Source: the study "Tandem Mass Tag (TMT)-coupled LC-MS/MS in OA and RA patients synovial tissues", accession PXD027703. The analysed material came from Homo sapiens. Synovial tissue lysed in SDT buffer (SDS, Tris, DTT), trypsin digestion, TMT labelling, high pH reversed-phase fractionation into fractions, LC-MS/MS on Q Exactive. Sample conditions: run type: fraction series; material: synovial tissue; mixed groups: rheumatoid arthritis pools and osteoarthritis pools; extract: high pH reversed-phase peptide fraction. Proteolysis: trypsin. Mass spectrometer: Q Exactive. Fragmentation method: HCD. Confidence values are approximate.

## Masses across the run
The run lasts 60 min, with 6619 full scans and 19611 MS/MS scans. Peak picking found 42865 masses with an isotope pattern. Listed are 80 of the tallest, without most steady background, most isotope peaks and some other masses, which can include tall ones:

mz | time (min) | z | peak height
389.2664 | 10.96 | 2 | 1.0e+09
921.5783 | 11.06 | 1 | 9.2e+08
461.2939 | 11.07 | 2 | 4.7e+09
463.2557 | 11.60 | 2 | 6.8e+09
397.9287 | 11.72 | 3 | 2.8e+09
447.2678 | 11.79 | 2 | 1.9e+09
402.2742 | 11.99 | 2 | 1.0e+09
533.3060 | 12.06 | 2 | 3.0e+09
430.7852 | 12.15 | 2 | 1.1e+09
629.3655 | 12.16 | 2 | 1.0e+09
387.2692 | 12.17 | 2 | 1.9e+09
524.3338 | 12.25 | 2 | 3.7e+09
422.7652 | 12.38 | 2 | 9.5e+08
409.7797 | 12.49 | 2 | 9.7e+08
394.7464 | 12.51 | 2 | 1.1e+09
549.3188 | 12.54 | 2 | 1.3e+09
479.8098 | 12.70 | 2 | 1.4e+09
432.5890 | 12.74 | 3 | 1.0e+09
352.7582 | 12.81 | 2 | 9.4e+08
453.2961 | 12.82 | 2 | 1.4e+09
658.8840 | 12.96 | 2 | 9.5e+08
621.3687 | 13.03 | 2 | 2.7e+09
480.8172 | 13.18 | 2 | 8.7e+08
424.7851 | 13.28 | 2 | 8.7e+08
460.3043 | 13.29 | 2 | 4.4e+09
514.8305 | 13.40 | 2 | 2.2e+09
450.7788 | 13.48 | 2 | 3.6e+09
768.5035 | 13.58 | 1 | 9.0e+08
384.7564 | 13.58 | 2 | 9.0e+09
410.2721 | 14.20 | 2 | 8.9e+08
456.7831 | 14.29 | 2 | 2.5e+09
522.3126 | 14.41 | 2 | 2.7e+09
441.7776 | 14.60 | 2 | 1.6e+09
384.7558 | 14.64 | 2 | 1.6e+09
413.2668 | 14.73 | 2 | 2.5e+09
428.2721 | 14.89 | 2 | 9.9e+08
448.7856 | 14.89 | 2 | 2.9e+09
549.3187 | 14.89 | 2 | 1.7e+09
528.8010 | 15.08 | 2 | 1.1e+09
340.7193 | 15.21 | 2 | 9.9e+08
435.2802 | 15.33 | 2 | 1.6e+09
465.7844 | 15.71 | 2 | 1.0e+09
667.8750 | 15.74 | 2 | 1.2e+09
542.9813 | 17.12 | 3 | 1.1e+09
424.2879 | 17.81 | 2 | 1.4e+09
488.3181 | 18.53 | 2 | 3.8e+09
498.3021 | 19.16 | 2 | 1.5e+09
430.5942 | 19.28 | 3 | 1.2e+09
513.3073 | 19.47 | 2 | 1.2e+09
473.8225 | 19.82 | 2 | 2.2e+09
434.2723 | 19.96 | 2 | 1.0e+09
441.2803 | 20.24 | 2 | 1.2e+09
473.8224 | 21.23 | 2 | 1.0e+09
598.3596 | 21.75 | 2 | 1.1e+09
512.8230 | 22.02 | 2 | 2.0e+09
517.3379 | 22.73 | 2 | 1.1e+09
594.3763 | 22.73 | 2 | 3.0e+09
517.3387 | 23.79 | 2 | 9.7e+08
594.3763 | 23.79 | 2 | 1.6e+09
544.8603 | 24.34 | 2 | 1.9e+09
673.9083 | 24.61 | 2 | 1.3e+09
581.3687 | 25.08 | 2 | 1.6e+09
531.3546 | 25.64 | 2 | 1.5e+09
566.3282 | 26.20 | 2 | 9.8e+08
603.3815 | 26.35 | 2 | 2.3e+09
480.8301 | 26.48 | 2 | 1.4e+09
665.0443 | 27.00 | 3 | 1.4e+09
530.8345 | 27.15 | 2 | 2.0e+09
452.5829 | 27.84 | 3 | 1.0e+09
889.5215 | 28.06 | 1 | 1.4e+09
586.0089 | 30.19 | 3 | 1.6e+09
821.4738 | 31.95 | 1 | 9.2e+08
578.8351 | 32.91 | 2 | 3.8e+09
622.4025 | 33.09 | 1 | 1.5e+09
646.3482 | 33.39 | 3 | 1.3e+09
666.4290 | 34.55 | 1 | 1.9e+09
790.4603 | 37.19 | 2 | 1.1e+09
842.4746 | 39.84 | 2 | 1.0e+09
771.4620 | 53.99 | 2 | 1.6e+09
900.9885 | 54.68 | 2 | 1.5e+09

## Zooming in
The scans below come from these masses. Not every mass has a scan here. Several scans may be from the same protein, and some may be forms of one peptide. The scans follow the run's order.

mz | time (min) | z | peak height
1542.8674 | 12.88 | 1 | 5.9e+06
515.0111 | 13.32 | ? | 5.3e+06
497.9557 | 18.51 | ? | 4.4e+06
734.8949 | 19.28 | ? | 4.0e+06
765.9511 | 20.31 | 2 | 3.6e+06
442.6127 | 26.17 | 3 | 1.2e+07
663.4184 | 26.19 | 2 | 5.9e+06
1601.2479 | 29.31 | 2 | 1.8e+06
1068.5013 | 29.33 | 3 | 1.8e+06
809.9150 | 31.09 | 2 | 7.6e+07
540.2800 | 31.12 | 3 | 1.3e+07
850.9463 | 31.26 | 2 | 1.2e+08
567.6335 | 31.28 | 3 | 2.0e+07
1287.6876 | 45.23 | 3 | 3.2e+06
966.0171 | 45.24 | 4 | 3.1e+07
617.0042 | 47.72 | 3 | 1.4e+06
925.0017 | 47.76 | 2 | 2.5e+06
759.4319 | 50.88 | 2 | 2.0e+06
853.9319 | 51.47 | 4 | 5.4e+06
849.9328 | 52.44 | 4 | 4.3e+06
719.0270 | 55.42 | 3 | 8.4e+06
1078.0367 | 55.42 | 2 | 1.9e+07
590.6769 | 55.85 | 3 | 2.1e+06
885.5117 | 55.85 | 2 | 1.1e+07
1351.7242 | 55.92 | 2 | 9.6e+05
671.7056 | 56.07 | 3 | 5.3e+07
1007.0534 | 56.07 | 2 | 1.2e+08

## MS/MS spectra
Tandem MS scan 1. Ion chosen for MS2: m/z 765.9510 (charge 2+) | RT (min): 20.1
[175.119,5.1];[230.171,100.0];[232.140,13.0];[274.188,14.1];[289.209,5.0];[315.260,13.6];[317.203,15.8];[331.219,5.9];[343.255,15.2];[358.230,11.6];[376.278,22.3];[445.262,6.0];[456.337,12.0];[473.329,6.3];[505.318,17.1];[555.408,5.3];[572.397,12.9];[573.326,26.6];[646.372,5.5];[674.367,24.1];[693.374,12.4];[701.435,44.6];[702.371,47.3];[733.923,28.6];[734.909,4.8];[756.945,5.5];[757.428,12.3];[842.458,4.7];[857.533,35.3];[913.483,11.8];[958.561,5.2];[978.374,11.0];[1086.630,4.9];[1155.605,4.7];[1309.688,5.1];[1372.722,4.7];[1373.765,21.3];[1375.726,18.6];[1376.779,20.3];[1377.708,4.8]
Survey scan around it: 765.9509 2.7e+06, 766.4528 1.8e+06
Peptide: [TMT6plex]-SQGATPAAIEK[TMT6plex] - very high, 99%
Protein: Collagen alpha-1(VI) chain (COL6A1, P12109)
Matched peaks: {"376.28": "y1 +K[TMT6plex]", "505.32": "y2 +E", "857.53": "y6", "958.56": "y7 +T", "1086.63": "y9 +GA", "317.20": "b1 +[TMT6plex]-S", "445.26": "b2 +Q", "573.33": "b4 +GA", "674.37": "b5 +T", "842.46": "b7 +PA", "913.48": "b8 +A", "1155.61": "b10 +IE", "289.21": "a1", "646.37": "a5", "756.95": "precursor-18(2+)", "757.43": "precursor-17(2+)", "230.17": "tag ion"}

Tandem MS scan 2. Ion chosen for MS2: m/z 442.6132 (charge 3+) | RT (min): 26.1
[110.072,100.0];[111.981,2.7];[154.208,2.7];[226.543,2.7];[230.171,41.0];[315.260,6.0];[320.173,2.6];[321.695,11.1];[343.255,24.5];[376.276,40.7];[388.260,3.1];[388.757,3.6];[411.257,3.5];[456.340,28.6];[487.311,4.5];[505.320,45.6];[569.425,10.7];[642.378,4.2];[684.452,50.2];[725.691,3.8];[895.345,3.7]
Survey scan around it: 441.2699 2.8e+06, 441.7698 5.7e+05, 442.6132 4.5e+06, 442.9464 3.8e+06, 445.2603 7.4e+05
Peptide: [TMT6plex]-ILLDHEK[TMT6plex] - very high, 99%
Protein: Arginine--tRNA ligase, cytoplasmic (RARS1, P54136)
Matched peaks: {"376.28": "y1 +K[TMT6plex]", "505.32": "y2 +E", "642.38": "y3 +H", "321.70": "y3(2+)", "343.26": "b1 +[TMT6plex]-I", "456.34": "b2 +L", "569.43": "b3 +L", "684.45": "b4 +D", "411.26": "b5(2+) +H", "487.31": "y2-18", "315.26": "a1", "110.07": "imm(H)", "230.17": "tag ion"}

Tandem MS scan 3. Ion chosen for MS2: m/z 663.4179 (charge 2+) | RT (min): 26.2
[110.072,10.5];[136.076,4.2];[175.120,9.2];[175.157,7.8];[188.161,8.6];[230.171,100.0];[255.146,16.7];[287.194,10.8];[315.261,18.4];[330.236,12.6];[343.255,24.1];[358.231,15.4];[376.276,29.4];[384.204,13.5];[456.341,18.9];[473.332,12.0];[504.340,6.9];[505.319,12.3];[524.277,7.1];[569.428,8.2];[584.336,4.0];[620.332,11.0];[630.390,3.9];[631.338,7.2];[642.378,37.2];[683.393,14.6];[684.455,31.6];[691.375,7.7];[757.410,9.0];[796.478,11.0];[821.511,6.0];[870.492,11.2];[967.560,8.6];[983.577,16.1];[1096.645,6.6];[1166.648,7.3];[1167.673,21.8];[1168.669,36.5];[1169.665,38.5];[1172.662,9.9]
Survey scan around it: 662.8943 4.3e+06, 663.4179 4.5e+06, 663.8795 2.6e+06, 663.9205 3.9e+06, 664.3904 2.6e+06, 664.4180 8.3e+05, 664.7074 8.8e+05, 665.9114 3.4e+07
The same neutral mass as scan 2, in a different charge state and at about the same time. The peaks in common include that scan's b1, b2, b3, b4, y1, y2 and y3.
Peptide: [TMT6plex]-ILLDHEK[TMT6plex] - very high, 99%
Protein: Arginine--tRNA ligase, cytoplasmic (RARS1, P54136)
Matched peaks: {"376.28": "y1 +K[TMT6plex]", "505.32": "y2 +E", "642.38": "y3 +H", "757.41": "y4 +D", "870.49": "y5 +L", "983.58": "y6 +L", "343.26": "b1 +[TMT6plex]-I", "456.34": "b2 +L", "569.43": "b3 +L", "684.46": "b4 +D", "821.51": "b5 +H", "315.26": "a1", "110.07": "imm(H)", "230.17": "tag ion"}

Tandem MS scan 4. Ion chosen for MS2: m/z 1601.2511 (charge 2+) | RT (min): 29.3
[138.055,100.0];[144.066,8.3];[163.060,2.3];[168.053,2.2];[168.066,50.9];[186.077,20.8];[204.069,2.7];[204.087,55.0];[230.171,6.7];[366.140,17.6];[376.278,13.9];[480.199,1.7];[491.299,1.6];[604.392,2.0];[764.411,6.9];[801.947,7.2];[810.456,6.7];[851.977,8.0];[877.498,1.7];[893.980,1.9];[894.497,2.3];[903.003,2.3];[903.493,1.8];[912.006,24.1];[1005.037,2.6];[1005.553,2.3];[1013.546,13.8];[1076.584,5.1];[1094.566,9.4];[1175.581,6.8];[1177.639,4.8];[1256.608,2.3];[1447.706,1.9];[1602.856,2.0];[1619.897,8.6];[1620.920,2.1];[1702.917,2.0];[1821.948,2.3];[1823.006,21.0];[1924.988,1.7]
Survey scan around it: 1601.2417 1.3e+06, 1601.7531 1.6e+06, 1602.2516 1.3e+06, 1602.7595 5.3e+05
Peptide: [TMT6plex]-N[Glycan:HexNAc3Hex6]VTAQIC[Carbamidomethyl]IDK[TMT6plex] - high, 90%
Protein: Collagen alpha-1(VI) chain (COL6A1, P12109)
Matched peaks: {"376.28": "y1 +K[TMT6plex]", "491.30": "y2 +D", "764.41": "y4 +C[Carbamidomethyl]I", "877.50": "y5 +I", "1005.55": "y6 +Q", "1076.58": "y7 +A", "1177.64": "y8 +T", "138.06": "HexNAc fragment oxonium", "144.07": "HexNAc fragment oxonium", "168.07": "HexNAc-2H2O oxonium", "186.08": "HexNAc-H2O oxonium", "204.09": "HexNAc oxonium", "366.14": "HexHexNAc oxonium", "810.46": "Y0(2+)", "912.01": "Y1(2+)", "1013.55": "Y2(2+)", "1094.57": "Y3(2+)", "1175.58": "Y4(2+)", "1256.61": "Y5(2+)", "1619.90": "Y0", "1823.01": "Y1", "230.17": "tag ion"}

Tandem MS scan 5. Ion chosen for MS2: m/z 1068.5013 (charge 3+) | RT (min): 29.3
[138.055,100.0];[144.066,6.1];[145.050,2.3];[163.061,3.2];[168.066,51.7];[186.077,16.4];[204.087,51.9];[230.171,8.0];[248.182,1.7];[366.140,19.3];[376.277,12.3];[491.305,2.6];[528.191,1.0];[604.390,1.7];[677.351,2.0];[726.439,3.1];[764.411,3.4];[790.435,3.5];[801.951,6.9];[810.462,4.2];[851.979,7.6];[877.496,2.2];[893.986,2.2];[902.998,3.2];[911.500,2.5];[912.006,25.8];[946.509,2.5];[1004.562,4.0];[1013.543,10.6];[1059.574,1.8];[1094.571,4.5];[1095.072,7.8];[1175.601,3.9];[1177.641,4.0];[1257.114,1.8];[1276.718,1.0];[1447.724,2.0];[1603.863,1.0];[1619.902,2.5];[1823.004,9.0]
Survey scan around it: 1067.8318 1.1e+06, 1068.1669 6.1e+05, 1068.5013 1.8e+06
Peptide: [TMT6plex]-N[Glycan:HexNAc3Hex6]VTAQIC[Carbamidomethyl]IDK[TMT6plex] at M+2 - high, 90%
Protein: Collagen alpha-1(VI) chain (COL6A1, P12109)
Matched peaks: {"376.28": "y1 +K[TMT6plex]", "491.31": "y2 +D", "604.39": "y3 +I", "764.41": "y4 +C[Carbamidomethyl]", "877.50": "y5 +I", "1177.64": "y8 +TAQ", "1276.72": "y9 +V", "1059.57": "y7-17", "138.06": "HexNAc fragment oxonium", "144.07": "HexNAc fragment oxonium", "168.07": "HexNAc-2H2O oxonium", "186.08": "HexNAc-H2O oxonium", "204.09": "HexNAc oxonium", "366.14": "HexHexNAc oxonium", "528.19": "Hex2HexNAc oxonium", "810.46": "Y0(2+)", "912.01": "Y1(2+)", "1013.54": "Y2(2+)", "1094.57": "Y3(2+)", "1175.60": "Y4(2+)", "1619.90": "Y0", "1823.00": "Y1", "230.17": "tag ion", "1095.07": "Y3(2+) isotope"}

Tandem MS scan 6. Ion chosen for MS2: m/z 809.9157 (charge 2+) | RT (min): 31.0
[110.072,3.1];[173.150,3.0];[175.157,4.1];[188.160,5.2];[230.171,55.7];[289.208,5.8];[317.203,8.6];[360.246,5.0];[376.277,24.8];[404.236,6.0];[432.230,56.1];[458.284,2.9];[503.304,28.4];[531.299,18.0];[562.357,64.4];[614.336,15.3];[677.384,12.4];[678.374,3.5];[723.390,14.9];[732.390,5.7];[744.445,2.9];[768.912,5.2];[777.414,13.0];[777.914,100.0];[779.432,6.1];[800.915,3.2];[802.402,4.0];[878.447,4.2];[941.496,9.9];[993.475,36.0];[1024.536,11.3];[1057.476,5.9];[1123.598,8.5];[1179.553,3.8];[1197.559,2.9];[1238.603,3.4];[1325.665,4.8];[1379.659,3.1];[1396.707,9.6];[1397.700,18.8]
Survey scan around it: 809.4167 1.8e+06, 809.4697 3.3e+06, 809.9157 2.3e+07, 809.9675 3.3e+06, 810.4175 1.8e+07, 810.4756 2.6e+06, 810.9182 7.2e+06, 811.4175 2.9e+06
Peptide: [TMT6plex]-SDVM[Oxidation]YTDWK[TMT6plex] - very high, 99%
Protein: Alpha-1-acid glycoprotein 2 (ORM2, P19652)
Matched peaks: {"376.28": "y1 +K[TMT6plex]", "562.36": "y2 +W", "677.38": "y3 +D", "941.50": "y5 +YT", "317.20": "b1 +[TMT6plex]-S", "432.23": "b2 +D", "531.30": "b3 +V", "1057.48": "b7", "1024.54": "y6-64", "1123.60": "y7-64", "614.34": "b4-64", "878.45": "b6-64", "993.48": "b7-64", "1179.55": "b8-64", "289.21": "a1", "404.24": "a2", "503.30": "a3", "777.91": "precursor-64(2+)", "800.92": "precursor-18(2+)", "230.17": "tag ion"}

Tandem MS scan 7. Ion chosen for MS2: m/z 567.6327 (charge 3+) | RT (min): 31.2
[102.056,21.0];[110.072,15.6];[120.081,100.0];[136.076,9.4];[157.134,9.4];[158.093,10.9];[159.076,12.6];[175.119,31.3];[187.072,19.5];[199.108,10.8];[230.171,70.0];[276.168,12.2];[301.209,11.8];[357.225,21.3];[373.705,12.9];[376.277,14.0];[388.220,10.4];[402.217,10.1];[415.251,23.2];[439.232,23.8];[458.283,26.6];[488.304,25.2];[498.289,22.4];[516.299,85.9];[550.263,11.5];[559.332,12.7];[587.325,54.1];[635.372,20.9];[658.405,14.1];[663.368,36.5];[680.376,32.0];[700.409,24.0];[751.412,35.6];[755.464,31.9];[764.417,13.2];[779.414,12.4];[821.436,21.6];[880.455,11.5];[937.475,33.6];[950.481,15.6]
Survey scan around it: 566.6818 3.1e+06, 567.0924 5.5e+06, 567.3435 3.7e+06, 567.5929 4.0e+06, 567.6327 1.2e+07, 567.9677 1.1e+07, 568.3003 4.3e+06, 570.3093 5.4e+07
Peptide: [TMT6plex]-AGGTFTGEALQYTR - very high, 99%
Protein: Collagen alpha-1(VI) chain (COL6A1, P12109)
Matched peaks: {"175.12": "y1 +R", "276.17": "y2 +T", "439.23": "y3 +Y", "680.38": "y5 +LQ", "751.41": "y6 +A", "880.46": "y7 +E", "937.48": "y8 +G", "301.21": "b1 +[TMT6plex]-A", "415.25": "b3 +GG", "516.30": "b4 +T", "663.37": "b5 +F", "764.42": "b6 +T", "821.44": "b7 +G", "950.48": "b8 +E", "158.09": "y1-17", "550.26": "y4-17", "498.29": "b4-18", "488.30": "a4", "635.37": "a5", "159.08": "GT internal", "187.07": "GE internal", "102.06": "imm(E)", "120.08": "imm(F)", "136.08": "imm(Y)", "230.17": "tag ion"}

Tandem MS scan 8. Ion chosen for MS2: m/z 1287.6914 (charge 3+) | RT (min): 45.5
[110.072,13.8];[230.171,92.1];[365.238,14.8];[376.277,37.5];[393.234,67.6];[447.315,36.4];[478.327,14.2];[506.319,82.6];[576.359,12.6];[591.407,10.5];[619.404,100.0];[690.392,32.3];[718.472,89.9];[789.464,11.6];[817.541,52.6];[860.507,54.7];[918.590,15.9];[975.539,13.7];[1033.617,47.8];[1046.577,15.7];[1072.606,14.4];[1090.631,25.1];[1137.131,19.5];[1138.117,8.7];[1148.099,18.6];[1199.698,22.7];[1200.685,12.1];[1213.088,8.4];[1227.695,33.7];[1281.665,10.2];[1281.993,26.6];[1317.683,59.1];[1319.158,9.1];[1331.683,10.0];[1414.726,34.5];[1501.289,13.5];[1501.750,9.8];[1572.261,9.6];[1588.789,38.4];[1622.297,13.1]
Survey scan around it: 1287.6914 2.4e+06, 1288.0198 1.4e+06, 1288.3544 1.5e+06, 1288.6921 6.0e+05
Peptide: [TMT6plex]-YLIVVTDGHPLEGYK[TMT6plex]EPC[Carbamidomethyl]GGLEDAVNEAK[TMT6plex] - very high, 99%
Protein: Collagen alpha-1(VI) chain (COL6A1, P12109)
Matched peaks: {"376.28": "y1 +K[TMT6plex]", "447.32": "y2 +A", "576.36": "y3 +E", "789.46": "y5 +VN", "860.51": "y6 +A", "975.54": "y7 +D", "1588.79": "y13", "1148.10": "y17(2+)", "1317.68": "y20(2+) +PLE", "1414.73": "y22(2+) +GH", "393.23": "b1 +[TMT6plex]-Y", "506.32": "b2 +L", "619.40": "b3 +I", "718.47": "b4 +V", "817.54": "b5 +V", "918.59": "b6 +T", "1033.62": "b7 +D", "1090.63": "b8 +G", "1227.70": "b9 +H", "1072.61": "b15(2+)", "1137.13": "b16(2+) +E", "1501.29": "b23(2+)", "365.24": "a1", "478.33": "a2", "591.41": "a3", "1199.70": "a9", "110.07": "imm(H)", "230.17": "tag ion"}

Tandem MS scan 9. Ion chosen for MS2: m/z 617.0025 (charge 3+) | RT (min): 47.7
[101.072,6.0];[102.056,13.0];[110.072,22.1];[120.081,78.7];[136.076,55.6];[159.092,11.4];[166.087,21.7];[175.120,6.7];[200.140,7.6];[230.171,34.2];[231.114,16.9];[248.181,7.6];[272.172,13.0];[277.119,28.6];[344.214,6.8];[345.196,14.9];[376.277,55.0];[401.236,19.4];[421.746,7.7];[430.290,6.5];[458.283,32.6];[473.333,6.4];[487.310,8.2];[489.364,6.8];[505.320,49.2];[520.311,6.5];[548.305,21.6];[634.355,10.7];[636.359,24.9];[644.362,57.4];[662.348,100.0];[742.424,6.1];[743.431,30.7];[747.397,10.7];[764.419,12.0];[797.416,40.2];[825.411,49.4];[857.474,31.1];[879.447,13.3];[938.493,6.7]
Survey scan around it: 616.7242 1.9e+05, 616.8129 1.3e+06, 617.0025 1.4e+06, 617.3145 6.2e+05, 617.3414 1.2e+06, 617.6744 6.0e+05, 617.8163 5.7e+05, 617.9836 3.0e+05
Peptide: [TMT6plex]-DLWVNIDQMEK[TMT6plex] - very high, 99%
Protein: Plexin domain-containing protein 2 (PLXDC2, Q6UX71)
Matched peaks: {"376.28": "y1 +K[TMT6plex]", "505.32": "y2 +E", "636.36": "y3 +M", "764.42": "y4 +Q", "879.45": "y5 +D", "345.20": "b1 +[TMT6plex]-D", "458.28": "b2 +L", "644.36": "b3 +W", "743.43": "b4 +V", "857.47": "b5 +N", "487.31": "y2-18", "747.40": "y4-17", "430.29": "a2", "101.07": "imm(Q)", "102.06": "imm(E)", "159.09": "imm(W)", "230.17": "tag ion"}

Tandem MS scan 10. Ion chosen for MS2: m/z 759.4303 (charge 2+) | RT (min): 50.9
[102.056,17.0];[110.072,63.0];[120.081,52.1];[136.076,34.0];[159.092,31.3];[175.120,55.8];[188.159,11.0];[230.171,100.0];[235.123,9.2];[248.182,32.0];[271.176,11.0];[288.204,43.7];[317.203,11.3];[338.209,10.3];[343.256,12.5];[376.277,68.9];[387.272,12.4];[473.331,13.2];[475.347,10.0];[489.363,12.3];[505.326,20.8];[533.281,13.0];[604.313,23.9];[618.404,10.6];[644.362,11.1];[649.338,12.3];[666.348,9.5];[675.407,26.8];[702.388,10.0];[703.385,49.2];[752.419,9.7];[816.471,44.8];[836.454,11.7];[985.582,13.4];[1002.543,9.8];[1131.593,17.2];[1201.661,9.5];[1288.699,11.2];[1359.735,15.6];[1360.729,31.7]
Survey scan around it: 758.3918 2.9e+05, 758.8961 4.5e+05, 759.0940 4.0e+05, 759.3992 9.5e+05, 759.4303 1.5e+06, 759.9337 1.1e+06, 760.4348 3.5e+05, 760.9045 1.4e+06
Peptide: [TMT6plex]-SSEAVIWEVLR - very high, 99%
Protein: Melanoma-associated antigen D2 (MAGED2, Q9UNF1)
Matched peaks: {"175.12": "y1 +R", "288.20": "y2 +L", "387.27": "y3 +V", "985.58": "y8", "1201.66": "y10 +SE", "317.20": "b1 +[TMT6plex]-S", "533.28": "b3 +SE", "604.31": "b4 +A", "703.39": "b5 +V", "816.47": "b6 +I", "1002.54": "b7 +W", "1131.59": "b8 +E", "271.18": "y2-17", "102.06": "imm(E)", "159.09": "imm(W)", "230.17": "tag ion"}

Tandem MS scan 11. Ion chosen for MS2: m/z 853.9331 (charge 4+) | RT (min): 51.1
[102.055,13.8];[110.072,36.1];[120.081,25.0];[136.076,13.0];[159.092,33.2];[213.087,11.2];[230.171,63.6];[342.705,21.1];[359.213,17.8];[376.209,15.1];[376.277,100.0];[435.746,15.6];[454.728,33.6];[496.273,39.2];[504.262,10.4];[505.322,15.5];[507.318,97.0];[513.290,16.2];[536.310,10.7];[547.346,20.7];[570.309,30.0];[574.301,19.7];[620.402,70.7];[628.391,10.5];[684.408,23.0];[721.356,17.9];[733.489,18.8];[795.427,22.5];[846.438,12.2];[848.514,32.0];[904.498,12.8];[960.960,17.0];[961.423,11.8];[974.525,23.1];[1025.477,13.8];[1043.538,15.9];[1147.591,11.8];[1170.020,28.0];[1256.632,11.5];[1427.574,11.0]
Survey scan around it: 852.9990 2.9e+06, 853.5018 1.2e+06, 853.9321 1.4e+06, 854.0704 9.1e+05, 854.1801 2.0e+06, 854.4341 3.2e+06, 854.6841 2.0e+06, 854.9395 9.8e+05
Peptide: [TMT6plex]-GPEGPQGPP[Oxidation]GHQGPP[Oxidation]GPDEC[Carbamidomethyl]EILDIIMK[TMT6plex] - low, 60%
Protein: Collagen alpha-1(VI) chain (COL6A1, P12109), if the peptide is right
Matched peaks: {"376.28": "y1 +K[TMT6plex]", "507.32": "y2 +M", "620.40": "y3 +I", "733.49": "y4 +I", "848.51": "y5 +D", "513.29": "b3 +[TMT6plex]-GPE", "570.31": "b4 +G", "795.43": "b6 +PQ", "1256.63": "b11", "721.36": "b13(2+) +QG", "960.96": "b18(2+)", "1025.48": "b19(2+) +E", "1170.02": "b21(2+) +C[Carbamidomethyl]E", "213.09": "PD internal", "102.06": "imm(E)", "110.07": "imm(H)", "230.17": "tag ion"}

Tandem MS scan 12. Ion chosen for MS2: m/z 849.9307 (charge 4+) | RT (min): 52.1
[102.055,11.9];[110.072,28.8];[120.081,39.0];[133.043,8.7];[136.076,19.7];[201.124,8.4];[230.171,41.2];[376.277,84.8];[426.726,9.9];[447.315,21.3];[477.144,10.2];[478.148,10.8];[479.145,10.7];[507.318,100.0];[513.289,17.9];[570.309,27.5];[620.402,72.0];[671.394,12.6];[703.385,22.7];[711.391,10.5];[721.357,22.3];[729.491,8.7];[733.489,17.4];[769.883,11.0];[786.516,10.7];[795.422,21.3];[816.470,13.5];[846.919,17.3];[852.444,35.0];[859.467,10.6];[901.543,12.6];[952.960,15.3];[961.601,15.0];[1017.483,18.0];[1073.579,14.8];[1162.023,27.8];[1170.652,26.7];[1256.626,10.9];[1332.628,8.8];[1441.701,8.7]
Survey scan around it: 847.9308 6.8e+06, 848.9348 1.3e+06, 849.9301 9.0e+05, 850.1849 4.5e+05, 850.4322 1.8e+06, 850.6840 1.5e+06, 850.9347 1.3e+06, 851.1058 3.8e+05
Peptide: [TMT6plex]-GPEGPQGPP[Oxidation]GHQGPPGPDEC[Carbamidomethyl]EILDIIMK[TMT6plex] - moderate, 75%; or [TMT6plex]-GPEGPQGPPGH[Oxidation]QGPPGPDEC[Carbamidomethyl]EILDIIMK[TMT6plex] - very low, 15%; or [TMT6plex]-GPEGPQGP[Oxidation]PGHQGPPGPDEC[Carbamidomethyl]EILDIIMK[TMT6plex] - very low, 5%
Protein: Collagen alpha-1(VI) chain (COL6A1, P12109)
Matched peaks for the first candidate: {"376.28": "y1 +K[TMT6plex]", "507.32": "y2 +M", "620.40": "y3 +I", "733.49": "y4 +I", "961.60": "y6 +LD", "513.29": "b3 +[TMT6plex]-GPE", "570.31": "b4 +G", "795.42": "b6 +PQ", "852.44": "b7 +G", "1256.63": "b11", "1441.70": "b13 +QG", "721.36": "b13(2+)", "769.88": "b14(2+) +P", "846.92": "b16(2+) +PG", "952.96": "b18(2+) +PD", "1017.48": "b19(2+) +E", "1162.02": "b21(2+) +C[Carbamidomethyl]E", "1332.63": "b24(2+) +ILD", "102.06": "imm(E)", "110.07": "imm(H)", "133.04": "imm(C(cam))", "230.17": "tag ion"}

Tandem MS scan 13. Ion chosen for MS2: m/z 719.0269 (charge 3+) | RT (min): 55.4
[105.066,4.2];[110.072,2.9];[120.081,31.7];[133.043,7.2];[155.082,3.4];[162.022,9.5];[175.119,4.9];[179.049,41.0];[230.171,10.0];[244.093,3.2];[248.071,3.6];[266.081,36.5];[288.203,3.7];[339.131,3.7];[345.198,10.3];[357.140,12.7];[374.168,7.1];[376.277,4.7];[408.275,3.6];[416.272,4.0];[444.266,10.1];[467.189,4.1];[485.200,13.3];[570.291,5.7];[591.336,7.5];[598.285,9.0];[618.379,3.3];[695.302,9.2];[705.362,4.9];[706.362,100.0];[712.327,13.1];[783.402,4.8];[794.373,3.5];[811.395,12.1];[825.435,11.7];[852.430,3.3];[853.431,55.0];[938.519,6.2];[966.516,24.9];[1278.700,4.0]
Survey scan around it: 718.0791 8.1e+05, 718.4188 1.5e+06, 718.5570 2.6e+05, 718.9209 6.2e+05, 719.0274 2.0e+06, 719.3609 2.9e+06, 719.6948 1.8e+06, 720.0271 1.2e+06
Peptide: [TMT6plex]-DVFDFIPGSDQLNVISC[Carbamidomethyl] - very high, 99%
Protein: Collagen alpha-1(VI) chain (COL6A1, P12109)
Matched peaks: {"179.05": "y1 +C[Carbamidomethyl]", "266.08": "y2 +S", "705.36": "y6", "345.20": "b1 +[TMT6plex]-D", "444.27": "b2 +V", "591.34": "b3 +F", "706.36": "b4 +D", "853.43": "b5 +F", "966.52": "b6 +I", "248.07": "y2-18", "416.27": "a2", "825.44": "a5", "938.52": "a6", "155.08": "PG internal", "244.09": "DQ internal", "357.14": "PGSD internal", "485.20": "PGSDQ internal", "598.29": "PGSDQL internal", "120.08": "imm(F)", "133.04": "imm(C(cam))", "230.17": "tag ion"}

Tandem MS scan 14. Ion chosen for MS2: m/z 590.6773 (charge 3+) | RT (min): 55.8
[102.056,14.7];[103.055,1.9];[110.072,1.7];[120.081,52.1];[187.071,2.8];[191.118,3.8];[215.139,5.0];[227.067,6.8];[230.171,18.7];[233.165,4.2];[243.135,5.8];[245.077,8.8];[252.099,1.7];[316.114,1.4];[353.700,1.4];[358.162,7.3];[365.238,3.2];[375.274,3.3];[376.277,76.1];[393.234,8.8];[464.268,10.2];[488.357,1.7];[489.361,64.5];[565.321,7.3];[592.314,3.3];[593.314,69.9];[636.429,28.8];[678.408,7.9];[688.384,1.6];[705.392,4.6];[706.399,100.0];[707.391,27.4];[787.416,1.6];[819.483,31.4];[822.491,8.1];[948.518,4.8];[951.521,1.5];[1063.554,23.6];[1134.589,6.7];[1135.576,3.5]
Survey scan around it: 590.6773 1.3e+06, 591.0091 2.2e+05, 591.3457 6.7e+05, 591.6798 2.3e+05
Peptide: [TMT6plex]-YAELLEDAFLK[TMT6plex] - very high, 99%
Protein: Collagen alpha-1(VI) chain (COL6A1, P12109)
Matched peaks: {"376.28": "y1 +K[TMT6plex]", "489.36": "y2 +L", "636.43": "y3 +F", "822.49": "y5 +DA", "393.23": "b1 +[TMT6plex]-Y", "464.27": "b2 +A", "593.31": "b3 +E", "706.40": "b4 +L", "819.48": "b5 +L", "948.52": "b6 +E", "1063.55": "b7 +D", "1134.59": "b8 +A", "688.38": "b4-18", "365.24": "a1", "565.32": "a3", "678.41": "a4", "187.07": "DA internal", "215.14": "EL-28 internal", "227.07": "ED-18 internal", "243.14": "EL internal", "245.08": "ED internal", "316.11": "EDA internal", "358.16": "LED internal", "102.06": "imm(E)", "120.08": "imm(F)", "230.17": "tag ion"}

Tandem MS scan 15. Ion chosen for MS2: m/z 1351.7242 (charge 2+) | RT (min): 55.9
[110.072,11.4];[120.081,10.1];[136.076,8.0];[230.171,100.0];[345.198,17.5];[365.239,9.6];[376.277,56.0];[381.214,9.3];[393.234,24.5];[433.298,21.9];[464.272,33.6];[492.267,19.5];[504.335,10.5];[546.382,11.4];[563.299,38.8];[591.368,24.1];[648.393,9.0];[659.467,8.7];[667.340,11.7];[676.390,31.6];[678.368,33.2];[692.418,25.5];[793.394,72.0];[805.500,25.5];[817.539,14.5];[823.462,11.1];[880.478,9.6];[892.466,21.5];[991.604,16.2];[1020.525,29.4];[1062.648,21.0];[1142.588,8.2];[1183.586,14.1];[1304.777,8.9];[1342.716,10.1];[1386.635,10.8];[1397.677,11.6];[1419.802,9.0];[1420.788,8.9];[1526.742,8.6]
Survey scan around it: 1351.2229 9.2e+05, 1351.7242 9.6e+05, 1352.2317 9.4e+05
Peptide: [TMT6plex]-DFAIFGFDEDLQQEGTLLGK[TMT6plex] at M+1 - high, 90%
Protein: SUN domain-containing protein 2 (SUN2, Q9UH99)
Matched peaks: {"376.28": "y1 +K[TMT6plex]", "433.30": "y2 +G", "546.38": "y3 +L", "659.47": "y4 +L", "817.54": "y6 +GT", "345.20": "b1 +[TMT6plex]-D", "492.27": "b2 +F", "563.30": "b3 +A", "676.39": "b4 +I", "823.46": "b5 +F", "880.48": "b6 +G", "1386.64": "b10", "464.27": "a2", "648.39": "a4", "120.08": "imm(F)", "230.17": "tag ion"}
Probably mixed in: [TMT6plex]-YAVDDVQYVDEIASVLTSQK[TMT6plex] [z=2] - y2 504.34, y3 591.37, b4 678.37, y4 692.42, b5 793.39, y5 805.50, b6 892.47, y7 991.60, b7 1020.53, b8 1183.59, b10 1397.68, y11 1419.80

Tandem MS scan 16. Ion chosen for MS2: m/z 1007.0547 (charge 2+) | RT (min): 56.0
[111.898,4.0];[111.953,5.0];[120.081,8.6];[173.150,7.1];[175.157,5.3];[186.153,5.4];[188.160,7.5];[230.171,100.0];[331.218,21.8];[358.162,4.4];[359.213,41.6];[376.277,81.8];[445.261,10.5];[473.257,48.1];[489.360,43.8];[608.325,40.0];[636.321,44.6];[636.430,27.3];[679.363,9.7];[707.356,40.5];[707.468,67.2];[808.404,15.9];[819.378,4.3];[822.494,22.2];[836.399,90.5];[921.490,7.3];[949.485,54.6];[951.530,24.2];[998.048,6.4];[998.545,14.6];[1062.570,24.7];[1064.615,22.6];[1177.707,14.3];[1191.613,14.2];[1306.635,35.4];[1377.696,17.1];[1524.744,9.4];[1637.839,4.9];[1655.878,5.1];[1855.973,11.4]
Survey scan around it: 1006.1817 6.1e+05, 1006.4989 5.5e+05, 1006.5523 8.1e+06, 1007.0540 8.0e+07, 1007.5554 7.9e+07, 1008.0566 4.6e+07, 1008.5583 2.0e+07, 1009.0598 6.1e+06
Compared with scan 14, the neutral mass is about 243.08 Da heavier. Shared peaks include scan 14's y1, y2, y3 and y5. Moved by the same mass: that scan's b1 to 636.32 (b3 here), b2 to 707.36 (b4 here), b3 to 836.40 (b5 here), b4 to 949.49 (b6 here), b5 to 1062.57 (b7 here).
Peptide: [TMT6plex]-ENYAELLEDAFLK[TMT6plex] - very high, 99%
Protein: Collagen alpha-1(VI) chain (COL6A1, P12109)
Matched peaks: {"376.28": "y1 +K[TMT6plex]", "489.36": "y2 +L", "636.43": "y3 +F", "707.47": "y4 +A", "822.49": "y5 +D", "951.53": "y6 +E", "1064.62": "y7 +L", "1177.71": "y8 +L", "359.21": "b1 +[TMT6plex]-E", "473.26": "b2 +N", "636.32": "b3 +Y", "707.36": "b4 +A", "836.40": "b5 +E", "949.49": "b6 +L", "1062.57": "b7 +L", "1191.61": "b8 +E", "1306.64": "b9 +D", "1524.74": "b11 +AF", "1637.84": "b12 +L", "819.38": "b5-17", "331.22": "a1", "445.26": "a2", "608.33": "a3", "679.36": "a4", "808.40": "a5", "921.49": "a6", "998.05": "precursor-18(2+)", "998.55": "precursor-17(2+)", "358.16": "LED internal", "120.08": "imm(F)", "230.17": "tag ion"}

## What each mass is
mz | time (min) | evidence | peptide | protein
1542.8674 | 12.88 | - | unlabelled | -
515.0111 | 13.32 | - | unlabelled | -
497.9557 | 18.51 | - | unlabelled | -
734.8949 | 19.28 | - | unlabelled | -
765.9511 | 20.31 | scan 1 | [TMT6plex]-SQGATPAAIEK[TMT6plex] | COL6A1
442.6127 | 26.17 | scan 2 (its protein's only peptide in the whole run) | [TMT6plex]-ILLDHEK[TMT6plex] | RARS1 (rests on one peptide)
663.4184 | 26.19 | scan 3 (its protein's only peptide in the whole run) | [TMT6plex]-ILLDHEK[TMT6plex] | RARS1 (rests on one peptide)
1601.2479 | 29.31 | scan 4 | [TMT6plex]-N[Glycan:HexNAc3Hex6]VTAQIC[Carbamidomethyl]IDK[TMT6plex] | COL6A1
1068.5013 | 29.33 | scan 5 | [TMT6plex]-N[Glycan:HexNAc3Hex6]VTAQIC[Carbamidomethyl]IDK[TMT6plex] at M+2 | COL6A1
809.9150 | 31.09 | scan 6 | [TMT6plex]-SDVM[Oxidation]YTDWK[TMT6plex] | ORM2
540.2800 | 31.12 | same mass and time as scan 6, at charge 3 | [TMT6plex]-SDVM[Oxidation]YTDWK[TMT6plex] | ORM2
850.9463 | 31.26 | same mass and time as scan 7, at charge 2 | [TMT6plex]-AGGTFTGEALQYTR | COL6A1
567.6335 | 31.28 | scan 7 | [TMT6plex]-AGGTFTGEALQYTR | COL6A1
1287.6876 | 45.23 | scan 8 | [TMT6plex]-YLIVVTDGHPLEGYK[TMT6plex]EPC[Carbamidomethyl]GGLEDAVNEAK[TMT6plex] | COL6A1
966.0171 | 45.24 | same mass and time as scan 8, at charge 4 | [TMT6plex]-YLIVVTDGHPLEGYK[TMT6plex]EPC[Carbamidomethyl]GGLEDAVNEAK[TMT6plex] | COL6A1
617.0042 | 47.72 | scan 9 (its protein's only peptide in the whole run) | [TMT6plex]-DLWVNIDQMEK[TMT6plex] | PLXDC2 (rests on one peptide)
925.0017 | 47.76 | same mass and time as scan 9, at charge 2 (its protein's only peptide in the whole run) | [TMT6plex]-DLWVNIDQMEK[TMT6plex] | PLXDC2 (rests on one peptide)
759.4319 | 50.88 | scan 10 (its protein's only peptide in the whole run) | [TMT6plex]-SSEAVIWEVLR | MAGED2 (rests on one peptide)
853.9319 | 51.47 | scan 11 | [TMT6plex]-GPEGPQGPP[Oxidation]GHQGPP[Oxidation]GPDEC[Carbamidomethyl]EILDIIMK[TMT6plex] (uncertain) | COL6A1, if the peptide is right
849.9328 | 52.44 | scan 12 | [TMT6plex]-GPEGPQGPP[Oxidation]GHQGPPGPDEC[Carbamidomethyl]EILDIIMK[TMT6plex] (site uncertain) | COL6A1
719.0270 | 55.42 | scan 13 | [TMT6plex]-DVFDFIPGSDQLNVISC[Carbamidomethyl] | COL6A1
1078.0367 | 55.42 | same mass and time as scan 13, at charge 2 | [TMT6plex]-DVFDFIPGSDQLNVISC[Carbamidomethyl] | COL6A1
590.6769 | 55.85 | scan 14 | [TMT6plex]-YAELLEDAFLK[TMT6plex] | COL6A1
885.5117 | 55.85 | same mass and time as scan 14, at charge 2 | [TMT6plex]-YAELLEDAFLK[TMT6plex] | COL6A1
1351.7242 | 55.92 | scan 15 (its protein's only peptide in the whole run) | [TMT6plex]-DFAIFGFDEDLQQEGTLLGK[TMT6plex] at M+1 | SUN2 (rests on one peptide)
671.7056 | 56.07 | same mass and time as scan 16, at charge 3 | [TMT6plex]-ENYAELLEDAFLK[TMT6plex] | COL6A1
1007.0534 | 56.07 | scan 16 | [TMT6plex]-ENYAELLEDAFLK[TMT6plex] | COL6A1

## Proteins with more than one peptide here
- Scans 1, 4, 5, 7, 8, 12, 13, 14 and 16: 8 peptides of Collagen alpha-1(VI) chain (COL6A1, P12109). These scans cover residues 152-180, 575-602, 698-711, 758-774, 791-813 and 947-957 of its 1028 residues. Scan 11 may belong here too.